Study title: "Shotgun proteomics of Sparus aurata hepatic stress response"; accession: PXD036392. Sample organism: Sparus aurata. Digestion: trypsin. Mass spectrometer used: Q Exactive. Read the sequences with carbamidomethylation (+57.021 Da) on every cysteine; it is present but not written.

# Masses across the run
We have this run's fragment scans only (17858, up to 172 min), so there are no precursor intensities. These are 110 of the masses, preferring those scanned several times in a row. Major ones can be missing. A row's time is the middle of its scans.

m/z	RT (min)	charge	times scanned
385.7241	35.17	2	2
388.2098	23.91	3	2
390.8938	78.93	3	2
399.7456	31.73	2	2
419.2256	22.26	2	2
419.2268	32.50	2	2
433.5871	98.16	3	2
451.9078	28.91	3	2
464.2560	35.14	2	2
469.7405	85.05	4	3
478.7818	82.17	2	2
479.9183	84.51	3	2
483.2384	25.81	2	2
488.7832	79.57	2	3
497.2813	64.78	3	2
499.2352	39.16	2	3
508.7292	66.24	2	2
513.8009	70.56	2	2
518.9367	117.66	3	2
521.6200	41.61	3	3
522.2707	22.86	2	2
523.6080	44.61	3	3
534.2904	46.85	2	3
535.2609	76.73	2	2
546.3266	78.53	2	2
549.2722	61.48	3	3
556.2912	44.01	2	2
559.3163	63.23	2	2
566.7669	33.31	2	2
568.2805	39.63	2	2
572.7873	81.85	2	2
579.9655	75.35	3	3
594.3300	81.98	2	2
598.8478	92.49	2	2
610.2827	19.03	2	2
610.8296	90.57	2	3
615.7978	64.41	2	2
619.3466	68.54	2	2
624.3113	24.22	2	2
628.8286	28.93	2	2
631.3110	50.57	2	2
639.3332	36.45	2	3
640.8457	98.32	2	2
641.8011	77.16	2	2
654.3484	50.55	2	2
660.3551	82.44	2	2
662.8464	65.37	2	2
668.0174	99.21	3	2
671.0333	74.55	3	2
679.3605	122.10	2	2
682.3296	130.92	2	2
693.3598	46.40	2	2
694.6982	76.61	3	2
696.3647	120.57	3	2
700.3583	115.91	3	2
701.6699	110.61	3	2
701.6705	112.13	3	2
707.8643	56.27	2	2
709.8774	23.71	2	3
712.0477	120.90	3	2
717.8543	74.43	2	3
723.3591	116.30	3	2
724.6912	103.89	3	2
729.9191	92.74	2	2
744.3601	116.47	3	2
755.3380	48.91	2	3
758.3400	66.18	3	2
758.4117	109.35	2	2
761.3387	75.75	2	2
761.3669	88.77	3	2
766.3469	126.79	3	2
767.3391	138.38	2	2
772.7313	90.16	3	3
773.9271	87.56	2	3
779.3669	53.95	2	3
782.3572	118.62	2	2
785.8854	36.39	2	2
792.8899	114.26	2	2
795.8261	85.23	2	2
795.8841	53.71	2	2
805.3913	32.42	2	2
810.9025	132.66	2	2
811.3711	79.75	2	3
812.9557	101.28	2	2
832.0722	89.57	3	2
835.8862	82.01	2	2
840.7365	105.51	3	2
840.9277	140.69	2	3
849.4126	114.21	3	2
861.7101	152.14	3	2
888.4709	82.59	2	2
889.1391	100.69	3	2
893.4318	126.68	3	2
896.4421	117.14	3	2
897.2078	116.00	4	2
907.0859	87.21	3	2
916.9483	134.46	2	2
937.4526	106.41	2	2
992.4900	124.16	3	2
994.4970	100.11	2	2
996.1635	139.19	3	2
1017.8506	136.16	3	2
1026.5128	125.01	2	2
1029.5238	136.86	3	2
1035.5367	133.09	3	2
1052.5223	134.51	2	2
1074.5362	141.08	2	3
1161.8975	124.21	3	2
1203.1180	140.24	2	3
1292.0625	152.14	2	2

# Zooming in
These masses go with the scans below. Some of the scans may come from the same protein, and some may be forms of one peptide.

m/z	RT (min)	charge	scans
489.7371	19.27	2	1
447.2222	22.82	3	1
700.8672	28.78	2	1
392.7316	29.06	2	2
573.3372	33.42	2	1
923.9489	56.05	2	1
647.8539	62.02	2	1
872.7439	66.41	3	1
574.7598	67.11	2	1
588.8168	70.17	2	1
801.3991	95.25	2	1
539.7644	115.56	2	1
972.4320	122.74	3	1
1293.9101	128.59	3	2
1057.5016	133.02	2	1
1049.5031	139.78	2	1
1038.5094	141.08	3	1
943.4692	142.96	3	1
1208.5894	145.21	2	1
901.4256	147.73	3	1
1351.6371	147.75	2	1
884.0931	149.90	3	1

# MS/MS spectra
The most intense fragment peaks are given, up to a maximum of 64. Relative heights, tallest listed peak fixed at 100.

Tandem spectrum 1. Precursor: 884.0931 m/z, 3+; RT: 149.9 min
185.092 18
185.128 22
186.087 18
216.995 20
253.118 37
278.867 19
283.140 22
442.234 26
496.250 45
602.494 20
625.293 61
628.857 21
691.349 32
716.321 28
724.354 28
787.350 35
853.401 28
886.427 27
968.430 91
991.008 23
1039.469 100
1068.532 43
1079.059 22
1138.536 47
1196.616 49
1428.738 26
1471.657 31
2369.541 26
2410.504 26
Likeliest peptide: NAPSPAATSSLAIAEMVADEVESRFS
P(correct): 0.90
Protein: L-2-hydroxyglutarate dehydrogenase, mitochondrial (L2HGDH, A0A671X3U8)
Interpreted peaks:
- y2 +FS, 253.118
- y4 +SR, 496.250
- y5 +E, 625.293
- y6 +V, 724.354
- y7 +E, 853.401
- y8 +D, 968.430
- y9 +A, 1039.469
- y10 +V, 1138.536
- b2 +NA, 186.087
- b3 +P, 283.140
- b12, 1068.532
- internal PS, 185.092
- internal LA, 185.128

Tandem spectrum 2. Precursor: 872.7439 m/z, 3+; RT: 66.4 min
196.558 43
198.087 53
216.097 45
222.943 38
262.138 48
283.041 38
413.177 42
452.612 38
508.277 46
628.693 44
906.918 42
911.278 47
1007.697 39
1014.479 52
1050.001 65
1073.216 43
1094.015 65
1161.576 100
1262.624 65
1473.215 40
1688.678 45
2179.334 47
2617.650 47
Likeliest peptide: AGSSQSAGASAGADHVTPEADGALFVDK
P(correct): 0.90
Protein: PYD and CARD domain containing (LOC115567534, A0A671Y486)
Interpreted peaks:
- y2 +DK, 262.138
- y4 +FV, 508.277
- y11, 1161.576
- y12 +T, 1262.624
- y21^2, 1014.479
- y22^2 +A, 1050.001
- b3 +AGS, 216.097
- b3-H2O, 198.087
- b5-H2O, 413.177

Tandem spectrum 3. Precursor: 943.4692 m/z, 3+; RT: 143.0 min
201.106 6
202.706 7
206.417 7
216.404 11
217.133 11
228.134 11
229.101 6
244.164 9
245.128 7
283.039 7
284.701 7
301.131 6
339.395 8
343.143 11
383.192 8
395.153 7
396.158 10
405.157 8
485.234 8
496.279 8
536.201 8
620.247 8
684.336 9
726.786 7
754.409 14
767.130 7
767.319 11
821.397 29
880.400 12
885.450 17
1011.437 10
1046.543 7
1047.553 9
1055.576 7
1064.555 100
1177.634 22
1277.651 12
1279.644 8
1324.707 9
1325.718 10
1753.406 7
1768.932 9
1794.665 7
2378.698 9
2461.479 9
Likeliest peptide: AVGAELNVMPFCSQFIPMNIIDHPK
P(correct): 0.90
Protein: 10-formyltetrahydrofolate dehydrogenase (ALDH1L2, A0A671WGF7)
Interpreted peaks:
- y2 +PK, 244.164
- y9, 1064.555
- y10 +I, 1177.634
- y11 +F, 1324.707
- b3 +AVG, 228.134
- b8, 754.409
- b9 +M, 885.450
- y9-H2O, 1046.543
- internal PMN, 343.143
- internal PFC, 405.157
- internal MPFC, 536.201
- internal PFCSQ, 620.247
- internal PMNIID, 684.336
- internal PFCSQF, 767.319
- y9-H2O+i, 1047.553
- y11+i, 1325.718

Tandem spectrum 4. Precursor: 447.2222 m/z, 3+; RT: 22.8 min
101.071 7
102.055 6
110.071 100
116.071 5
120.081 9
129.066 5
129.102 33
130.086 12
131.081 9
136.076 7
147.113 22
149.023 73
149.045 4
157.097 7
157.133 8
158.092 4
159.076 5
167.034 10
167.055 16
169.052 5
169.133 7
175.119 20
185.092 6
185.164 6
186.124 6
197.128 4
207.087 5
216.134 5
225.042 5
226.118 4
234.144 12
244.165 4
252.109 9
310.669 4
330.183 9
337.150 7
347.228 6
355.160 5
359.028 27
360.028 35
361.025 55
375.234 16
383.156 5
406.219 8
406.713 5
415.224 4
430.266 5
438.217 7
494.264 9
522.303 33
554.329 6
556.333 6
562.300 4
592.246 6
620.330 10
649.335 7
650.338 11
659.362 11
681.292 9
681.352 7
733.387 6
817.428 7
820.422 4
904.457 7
Likeliest peptide: HNSPSSAHFLSR
P(correct): 0.99
Protein: Aminopeptidase like 1 (NPEPL1, A0A671YI76)
Interpreted peaks:
- y1 +R, 175.119
- y3 +LS, 375.234
- y4 +F, 522.303
- y5 +H, 659.362
- y5^2, 330.183
- y7 +SA, 817.428
- y8 +S, 904.457
- b2 +HN, 252.109
- b7, 681.292
- y1-NH3, 158.092
- b6-H2O, 592.246
- imm H, 110.071
- imm F, 120.081

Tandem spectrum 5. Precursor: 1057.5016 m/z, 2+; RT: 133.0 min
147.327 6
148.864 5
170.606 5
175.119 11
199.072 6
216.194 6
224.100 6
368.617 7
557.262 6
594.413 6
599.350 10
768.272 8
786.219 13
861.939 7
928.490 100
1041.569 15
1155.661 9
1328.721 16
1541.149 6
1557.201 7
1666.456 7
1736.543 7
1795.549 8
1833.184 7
Likeliest peptide: EMYTNM[Oxidation]SSLIPMTPVIDR
P(correct): 0.55
Alternative assignments: EM[Oxidation]YTNMSSLIPMTPVIDR 0.30
Protein: 1,4-alpha-glucan branching enzyme (GBE1, A0A671V463)
Interpreted peaks (top candidate):
- y1 +R, 175.119
- y5, 599.350
- y8 +PMT, 928.490
- y9 +I, 1041.569
- y12 +SSL, 1328.721
- b6-H2O, 768.272

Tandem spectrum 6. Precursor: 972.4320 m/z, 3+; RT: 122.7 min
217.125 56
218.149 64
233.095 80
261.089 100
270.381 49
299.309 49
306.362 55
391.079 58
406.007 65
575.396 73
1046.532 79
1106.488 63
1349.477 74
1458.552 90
Likeliest peptide: MEMFFKDDANNDPQWSEEQLLEAK
P(correct): 0.60
Protein: PurE domain-containing protein (PAICS, A0A671TYT7), if the peptide is right
Interpreted peaks:
- y2 +AK, 218.149
- y9, 1046.532
- b2 +ME, 261.089
- b12, 1458.552
- a2, 233.095

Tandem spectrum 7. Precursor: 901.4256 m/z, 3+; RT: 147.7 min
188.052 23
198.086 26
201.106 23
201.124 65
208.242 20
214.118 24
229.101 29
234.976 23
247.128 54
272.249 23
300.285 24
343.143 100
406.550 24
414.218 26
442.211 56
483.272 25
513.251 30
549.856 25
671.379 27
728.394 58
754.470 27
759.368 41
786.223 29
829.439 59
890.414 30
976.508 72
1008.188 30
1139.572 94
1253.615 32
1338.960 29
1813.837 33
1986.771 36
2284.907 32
Likeliest peptide: TLRDIETFYNTTVEEMPMNVADL
P(correct): 0.90
Protein: RNA helicase (LOC115589498, A0A671XKQ0)
Interpreted peaks:
- y2 +DL, 247.128
- y7, 759.368
- y8 +M, 890.414
- b6, 728.394
- b7 +T, 829.439
- b8 +F, 976.508
- b9 +Y, 1139.572
- b10 +N, 1253.615
- internal PMN, 343.143
- internal PMNV, 442.211
- internal PMNVA, 513.251

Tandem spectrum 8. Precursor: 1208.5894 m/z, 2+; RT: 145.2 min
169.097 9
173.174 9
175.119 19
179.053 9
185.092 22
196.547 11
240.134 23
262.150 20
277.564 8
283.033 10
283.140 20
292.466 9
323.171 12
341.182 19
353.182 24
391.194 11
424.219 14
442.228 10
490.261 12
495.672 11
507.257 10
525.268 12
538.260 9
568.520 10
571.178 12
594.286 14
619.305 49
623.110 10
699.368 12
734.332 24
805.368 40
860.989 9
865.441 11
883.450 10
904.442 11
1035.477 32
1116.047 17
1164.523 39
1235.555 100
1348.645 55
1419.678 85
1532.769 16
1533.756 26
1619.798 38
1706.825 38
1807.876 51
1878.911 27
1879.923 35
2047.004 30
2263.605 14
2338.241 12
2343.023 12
Relative to scan 1, the neutral mass is about 234.09 Da lighter. The peaks in common include scan 1's b3. Moved by the same mass: that scan's y4 to 262.150 (y2 here), y5 to 391.194 (y3 here), y6 to 490.261 (y4 here), y7 to 619.305 (y5 here), y8 to 734.332 (y6 here).
Likeliest peptide: NAPSPAATSSLAIAEMVADEVESR
P(correct): 0.99
Protein: L-2-hydroxyglutarate dehydrogenase, mitochondrial (L2HGDH, A0A671X3U8)
Interpreted peaks:
- y1 +R, 175.119
- y2 +S, 262.150
- y3 +E, 391.194
- y4 +V, 490.261
- y5 +E, 619.305
- y6 +D, 734.332
- y7 +A, 805.368
- y8 +V, 904.442
- y9 +M, 1035.477
- y10 +E, 1164.523
- y11 +A, 1235.555
- y12 +I, 1348.645
- y13 +A, 1419.678
- y14 +L, 1532.769
- y15 +S, 1619.798
- y16 +S, 1706.825
- y17 +T, 1807.876
- y18 +A, 1878.911
- y20 +PA, 2047.004
- y22^2 +PS, 1116.047
- b3 +NAP, 283.140
- b6 +SPA, 538.260
- internal AP, 169.097
- internal PS, 185.092
- internal PAA, 240.134
- internal PAAT, 341.182
- internal APSP, 353.182
- internal PSPAA, 424.219
- internal PSPAAT, 525.268
- y18+i, 1879.923

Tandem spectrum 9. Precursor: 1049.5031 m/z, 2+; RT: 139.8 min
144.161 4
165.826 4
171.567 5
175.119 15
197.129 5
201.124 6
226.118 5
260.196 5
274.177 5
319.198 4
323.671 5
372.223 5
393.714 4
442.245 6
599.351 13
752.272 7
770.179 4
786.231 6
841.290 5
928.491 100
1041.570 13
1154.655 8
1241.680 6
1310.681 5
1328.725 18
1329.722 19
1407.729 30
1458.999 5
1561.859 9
Likeliest peptide: EMYTNMSSLIPMTPVIDR
P(correct): 0.90
Protein: 1,4-alpha-glucan branching enzyme (GBE1, A0A671V463)
Interpreted peaks:
- y1 +R, 175.119
- y5, 599.351
- y8 +PMT, 928.491
- y9 +I, 1041.570
- y10 +L, 1154.655
- y11 +S, 1241.680
- y12 +S, 1328.725
- b6-H2O, 752.272
- internal PV, 197.129
- internal SL, 201.124
- y12+i, 1329.722

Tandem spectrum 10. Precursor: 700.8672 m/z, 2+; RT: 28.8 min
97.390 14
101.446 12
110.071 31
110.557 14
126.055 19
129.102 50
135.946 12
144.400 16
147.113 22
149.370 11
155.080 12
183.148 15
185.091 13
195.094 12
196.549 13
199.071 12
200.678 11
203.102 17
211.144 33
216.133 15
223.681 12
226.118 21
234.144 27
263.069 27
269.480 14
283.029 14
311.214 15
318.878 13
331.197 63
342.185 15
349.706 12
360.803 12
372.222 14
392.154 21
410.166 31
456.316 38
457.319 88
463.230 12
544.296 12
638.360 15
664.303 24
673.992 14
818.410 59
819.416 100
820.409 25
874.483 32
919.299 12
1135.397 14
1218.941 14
Likeliest peptide: unidentified

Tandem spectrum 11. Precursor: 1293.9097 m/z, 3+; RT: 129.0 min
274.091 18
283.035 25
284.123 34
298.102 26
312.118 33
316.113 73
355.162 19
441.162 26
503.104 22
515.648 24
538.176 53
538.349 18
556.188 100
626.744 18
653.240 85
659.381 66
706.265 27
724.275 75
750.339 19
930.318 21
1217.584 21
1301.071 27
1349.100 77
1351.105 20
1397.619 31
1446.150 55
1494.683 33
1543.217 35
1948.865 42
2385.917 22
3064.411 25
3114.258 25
Likeliest peptide: unassigned

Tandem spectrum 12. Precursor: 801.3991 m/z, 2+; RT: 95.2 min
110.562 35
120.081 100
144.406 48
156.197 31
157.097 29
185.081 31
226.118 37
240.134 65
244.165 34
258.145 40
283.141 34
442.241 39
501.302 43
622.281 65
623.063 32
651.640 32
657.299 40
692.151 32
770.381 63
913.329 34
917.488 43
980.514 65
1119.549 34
Likeliest peptide: YLHENIPIPQGSFS
P(correct): 0.60
Protein: Delta-1-pyrroline-5-carboxylate synthase (ALDH18A1, A0A671WVP4), if the peptide is right
Interpreted peaks:
- y6, 622.281
- b5, 657.299
- b6 +I, 770.381
- b8 +PI, 980.514
- internal PQG, 283.141
- imm F, 120.081

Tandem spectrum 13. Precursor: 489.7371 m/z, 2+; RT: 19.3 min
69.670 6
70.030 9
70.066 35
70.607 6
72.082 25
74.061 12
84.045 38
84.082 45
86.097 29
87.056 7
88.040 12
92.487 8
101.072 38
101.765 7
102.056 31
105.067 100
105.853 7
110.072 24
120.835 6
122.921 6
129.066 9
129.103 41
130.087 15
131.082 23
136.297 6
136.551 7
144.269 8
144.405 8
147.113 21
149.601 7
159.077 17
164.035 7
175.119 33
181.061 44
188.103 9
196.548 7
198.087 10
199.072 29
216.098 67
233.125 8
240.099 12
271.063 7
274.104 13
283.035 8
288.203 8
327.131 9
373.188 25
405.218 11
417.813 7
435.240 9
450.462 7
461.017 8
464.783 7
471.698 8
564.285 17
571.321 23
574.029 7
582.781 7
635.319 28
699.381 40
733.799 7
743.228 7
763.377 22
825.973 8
Likeliest peptide: SQQAEM[Oxidation]IR
P(correct): 0.99
Protein: SH3 domain-binding glutamic acid-rich-like protein 3 (SH3BGRL3, A0A671UPA4)
Interpreted peaks:
- y1 +R, 175.119
- y2 +I, 288.203
- y3 +M[Oxidation], 435.240
- y4 +E, 564.285
- y5 +A, 635.319
- y6 +Q, 763.377
- b2 +SQ, 216.098
- y5-CH4SO, 571.321
- y6-CH4SO, 699.381
- y6-H2O^2, 373.188
- b2-H2O, 198.087
- b2-NH3, 199.072
- b3-NH3, 327.131
- a2, 188.103
- imm E-H2O, 84.045
- imm L/I, 86.097
- imm Q, 101.072
- imm E, 102.056

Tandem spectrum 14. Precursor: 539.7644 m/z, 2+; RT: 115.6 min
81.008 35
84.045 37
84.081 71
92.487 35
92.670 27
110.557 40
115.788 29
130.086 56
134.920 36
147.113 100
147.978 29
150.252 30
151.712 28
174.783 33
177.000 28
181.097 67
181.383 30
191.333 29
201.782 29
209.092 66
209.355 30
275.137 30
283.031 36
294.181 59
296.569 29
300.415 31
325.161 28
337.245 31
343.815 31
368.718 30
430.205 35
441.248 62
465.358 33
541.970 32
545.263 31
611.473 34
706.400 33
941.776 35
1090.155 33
Likeliest peptide: [Gln->pyro-Glu]-QPDNSLFFK
P(correct): 0.98
Protein: 1,4-alpha-glucan branching enzyme (GBE1, A0A671V463)
Interpreted peaks:
- y1 +K, 147.113
- y2 +F, 294.181
- y3 +F, 441.248
- b2 +[Gln->pyro-Glu]-QP, 209.092
- y1-NH3, 130.086
- a1, 84.045
- a2, 181.097
- imm K-NH3, 84.081

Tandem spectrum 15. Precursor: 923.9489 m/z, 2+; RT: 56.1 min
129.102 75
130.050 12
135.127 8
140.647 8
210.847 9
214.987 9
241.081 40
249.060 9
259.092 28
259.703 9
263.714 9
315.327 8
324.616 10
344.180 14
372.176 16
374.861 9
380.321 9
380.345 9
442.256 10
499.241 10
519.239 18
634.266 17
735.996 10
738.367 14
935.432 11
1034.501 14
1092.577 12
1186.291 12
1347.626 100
Likeliest peptide: [Acetyl]-SEIKPSEVTTVDGGEEK
P(correct): 0.99
Protein: 5'-nucleotidase, cytosolic IB b (LOC115574610, A0A671Y2P5)
Interpreted peaks:
- y5, 519.239
- y6 +D, 634.266
- y9 +TTV, 935.432
- y10 +V, 1034.501
- y13 +PSE, 1347.626
- y14^2 +K, 738.367
- b1 +[Acetyl]-S, 130.050
- b2 +E, 259.092
- b3 +I, 372.176
- y1-H2O, 129.102
- b2-H2O, 241.081
- a3, 344.180

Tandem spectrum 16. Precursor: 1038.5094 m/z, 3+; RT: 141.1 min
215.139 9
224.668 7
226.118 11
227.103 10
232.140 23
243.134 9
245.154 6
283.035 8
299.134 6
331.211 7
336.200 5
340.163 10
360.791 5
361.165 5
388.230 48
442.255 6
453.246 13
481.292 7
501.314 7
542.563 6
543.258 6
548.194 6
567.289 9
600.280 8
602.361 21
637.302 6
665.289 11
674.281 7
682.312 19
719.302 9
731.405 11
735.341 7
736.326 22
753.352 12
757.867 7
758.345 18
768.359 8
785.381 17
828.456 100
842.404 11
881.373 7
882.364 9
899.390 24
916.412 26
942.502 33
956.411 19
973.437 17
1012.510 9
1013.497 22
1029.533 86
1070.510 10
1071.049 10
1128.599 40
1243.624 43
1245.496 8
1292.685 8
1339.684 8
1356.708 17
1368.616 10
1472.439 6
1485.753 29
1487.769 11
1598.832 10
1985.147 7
Likeliest peptide: no confident match

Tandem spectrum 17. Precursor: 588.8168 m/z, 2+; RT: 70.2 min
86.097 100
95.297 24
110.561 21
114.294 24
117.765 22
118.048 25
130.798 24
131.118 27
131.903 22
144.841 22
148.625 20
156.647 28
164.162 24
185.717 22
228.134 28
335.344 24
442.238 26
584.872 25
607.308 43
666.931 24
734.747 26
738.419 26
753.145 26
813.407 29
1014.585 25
Likeliest peptide: INLTQPDFTK
P(correct): 0.60
Protein: Unconventional myosin-Id (MYO1D, A0A671XFR3), if the peptide is right
Interpreted peaks:
- y5, 607.308
- b2 +IN, 228.134
- imm L/I, 86.097

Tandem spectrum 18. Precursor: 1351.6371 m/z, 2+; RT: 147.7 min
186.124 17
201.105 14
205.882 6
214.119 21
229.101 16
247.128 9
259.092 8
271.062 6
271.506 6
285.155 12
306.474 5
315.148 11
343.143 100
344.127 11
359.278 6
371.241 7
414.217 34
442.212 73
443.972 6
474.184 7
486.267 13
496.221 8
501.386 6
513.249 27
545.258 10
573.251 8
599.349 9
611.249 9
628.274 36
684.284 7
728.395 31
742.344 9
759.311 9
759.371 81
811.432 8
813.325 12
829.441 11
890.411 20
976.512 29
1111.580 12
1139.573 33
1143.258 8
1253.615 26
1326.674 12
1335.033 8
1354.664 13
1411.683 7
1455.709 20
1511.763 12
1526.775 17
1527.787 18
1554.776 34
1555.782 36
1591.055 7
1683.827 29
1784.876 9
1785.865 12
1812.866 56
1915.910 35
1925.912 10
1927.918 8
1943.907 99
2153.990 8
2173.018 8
The same neutral mass as scan 7, at another charge and at about the same time. Shared peaks include that scan's b6, b7, b8, b9, b10, y2, y7 and y8.
Likeliest peptide: TLRDIETFYNTTVEEMPMNVADL
P(correct): 0.99
Protein: RNA helicase (LOC115589498, A0A671XKQ0)
Interpreted peaks:
- y2 +DL, 247.128
- y7, 759.371
- y8 +M, 890.411
- b3 +TLR, 371.241
- b4 +D, 486.267
- b5 +I, 599.349
- b6 +E, 728.395
- b7 +T, 829.441
- b8 +F, 976.512
- b9 +Y, 1139.573
- b10 +N, 1253.615
- b11 +T, 1354.664
- b12 +T, 1455.709
- b13 +V, 1554.776
- b14 +E, 1683.827
- b15 +E, 1812.866
- b16 +M, 1943.907
- y7-NH3, 742.344
- b7-H2O, 811.432
- b16-H2O, 1925.912
- b18-H2O, 2153.990
- a9, 1111.580
- a11, 1326.674
- a13, 1526.775
- a15, 1784.876
- a16, 1915.910
- internal NV-CO, 186.124
- internal MP-CO, 201.105
- internal NV, 214.119
- internal MP, 229.101
- internal EE, 259.092
- internal NVA, 285.155
- internal PMN, 343.143
- internal PMNV, 442.212
- internal MPMN, 474.184
- internal PMNVA, 513.249
- internal PMNVAD, 628.274
- a13+i, 1527.787
- b13+i, 1555.782
- a15+i, 1785.865

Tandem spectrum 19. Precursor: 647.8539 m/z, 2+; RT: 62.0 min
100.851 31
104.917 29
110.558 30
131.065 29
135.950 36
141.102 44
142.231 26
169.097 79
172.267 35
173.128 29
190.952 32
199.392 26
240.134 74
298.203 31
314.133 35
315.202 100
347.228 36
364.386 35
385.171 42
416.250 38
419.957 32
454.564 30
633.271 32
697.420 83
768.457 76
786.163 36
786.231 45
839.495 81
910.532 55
Likeliest peptide: [Acetyl]-SSPAAAAPLATPAK
P(correct): 0.99
Protein: Si:ch211-103n10.5 (A0A671UFC2)
Interpreted peaks:
- y3 +PAK, 315.202
- y4 +T, 416.250
- y7 +PLA, 697.420
- y8 +A, 768.457
- y9 +A, 839.495
- y10 +A, 910.532
- b3 +[Acetyl]-SSP, 314.133
- b4 +A, 385.171
- internal PAA, 240.134

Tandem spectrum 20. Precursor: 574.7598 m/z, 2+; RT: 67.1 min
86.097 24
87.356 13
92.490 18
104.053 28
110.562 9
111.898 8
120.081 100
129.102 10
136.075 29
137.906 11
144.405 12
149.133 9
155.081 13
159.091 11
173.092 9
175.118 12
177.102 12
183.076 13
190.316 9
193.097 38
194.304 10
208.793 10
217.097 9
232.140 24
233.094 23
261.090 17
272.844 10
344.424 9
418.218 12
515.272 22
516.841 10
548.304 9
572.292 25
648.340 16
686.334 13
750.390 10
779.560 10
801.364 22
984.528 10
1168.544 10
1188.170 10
Likeliest peptide: EAFDNGPWGR
P(correct): 0.99
Protein: 10-formyltetrahydrofolate dehydrogenase (ALDH1L2, A0A671WGF7)
Interpreted peaks:
- y1 +R, 175.118
- y2 +G, 232.140
- y3 +W, 418.218
- y4 +P, 515.272
- y5 +G, 572.292
- y6 +N, 686.334
- y7 +D, 801.364
- b2-H2O, 183.076
- a2, 173.092
- imm F, 120.081
- imm W, 159.091

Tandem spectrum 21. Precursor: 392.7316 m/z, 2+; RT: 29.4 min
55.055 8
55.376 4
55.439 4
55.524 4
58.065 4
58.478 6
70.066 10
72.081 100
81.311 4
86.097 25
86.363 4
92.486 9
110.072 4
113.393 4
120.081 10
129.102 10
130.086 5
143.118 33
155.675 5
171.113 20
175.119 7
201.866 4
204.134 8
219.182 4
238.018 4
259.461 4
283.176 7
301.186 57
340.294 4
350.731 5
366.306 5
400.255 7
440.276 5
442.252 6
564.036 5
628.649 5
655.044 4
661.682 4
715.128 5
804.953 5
Likeliest peptide: VAVDVPGK
P(correct): 0.99
Protein: 1,4-alpha-glucan branching enzyme (GBE1, A0A671V463)
Interpreted peaks:
- y2 +GK, 204.134
- y3 +P, 301.186
- y4 +V, 400.255
- b2 +VA, 171.113
- y1-H2O, 129.102
- y1-NH3, 130.086
- y3-H2O, 283.176
- a2, 143.118
- imm P, 70.066
- imm V, 72.081

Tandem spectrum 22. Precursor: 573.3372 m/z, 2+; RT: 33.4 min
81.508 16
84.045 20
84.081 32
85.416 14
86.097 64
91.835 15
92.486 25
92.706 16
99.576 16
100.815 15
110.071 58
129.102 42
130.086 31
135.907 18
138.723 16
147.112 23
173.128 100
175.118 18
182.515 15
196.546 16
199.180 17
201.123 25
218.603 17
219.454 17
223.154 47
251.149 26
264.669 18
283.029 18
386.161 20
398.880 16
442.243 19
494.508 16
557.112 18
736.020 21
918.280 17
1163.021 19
Likeliest peptide: unidentified

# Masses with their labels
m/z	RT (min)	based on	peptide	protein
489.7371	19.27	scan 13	SQQAEM[Oxidation]IR	SH3BGRL3
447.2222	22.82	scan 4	HNSPSSAHFLSR	NPEPL1
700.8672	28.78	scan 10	unassigned	-
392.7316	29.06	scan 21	VAVDVPGK	GBE1
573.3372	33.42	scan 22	unassigned	-
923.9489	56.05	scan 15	[Acetyl]-SEIKPSEVTTVDGGEEK	5'-nucleotidase, cytosolic IB b (A0A671Y2P5)
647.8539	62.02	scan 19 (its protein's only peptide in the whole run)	[Acetyl]-SSPAAAAPLATPAK	Si:ch211-103n10.5 (A0A671UFC2) (rests on one peptide)
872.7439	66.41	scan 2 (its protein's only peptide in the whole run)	AGSSQSAGASAGADHVTPEADGALFVDK	PYD and CARD domain containing (A0A671Y486) (rests on one peptide)
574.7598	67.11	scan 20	EAFDNGPWGR	ALDH1L2
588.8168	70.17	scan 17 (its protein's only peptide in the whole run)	INLTQPDFTK (uncertain)	MYO1D, if the peptide is right (rests on one peptide)
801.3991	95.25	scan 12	YLHENIPIPQGSFS (uncertain)	ALDH18A1, if the peptide is right
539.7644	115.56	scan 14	[Gln->pyro-Glu]-QPDNSLFFK	GBE1
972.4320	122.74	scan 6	MEMFFKDDANNDPQWSEEQLLEAK (uncertain)	PAICS, if the peptide is right
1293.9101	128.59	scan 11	unassigned	-
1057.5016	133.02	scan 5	EMYTNM[Oxidation]SSLIPMTPVIDR (site uncertain)	GBE1
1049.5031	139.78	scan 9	EMYTNMSSLIPMTPVIDR	GBE1
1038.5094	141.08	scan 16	unassigned	-
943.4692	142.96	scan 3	AVGAELNVMPFCSQFIPMNIIDHPK	ALDH1L2
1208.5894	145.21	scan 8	NAPSPAATSSLAIAEMVADEVESR	L2HGDH
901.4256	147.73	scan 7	TLRDIETFYNTTVEEMPMNVADL	RNA helicase (A0A671XKQ0)
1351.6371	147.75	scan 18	TLRDIETFYNTTVEEMPMNVADL	RNA helicase (A0A671XKQ0)
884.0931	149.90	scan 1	NAPSPAATSSLAIAEMVADEVESRFS	L2HGDH

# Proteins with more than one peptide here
- Scans 1 and 8: 2 peptides of L-2-hydroxyglutarate dehydrogenase, mitochondrial (L2HGDH, A0A671X3U8). These scans cover residues 446-471 of its 472 residues.
- Scans 3 and 20: 2 peptides of 10-formyltetrahydrofolate dehydrogenase (ALDH1L2, A0A671WGF7). These scans cover residues 97-121 and 491-500 of its 923 residues.
- Scans 5, 9, 14 and 21: 3 peptides of 1,4-alpha-glucan branching enzyme (GBE1, A0A671V463). These scans cover residues 66-74, 483-500 and 623-630 of its 689 residues.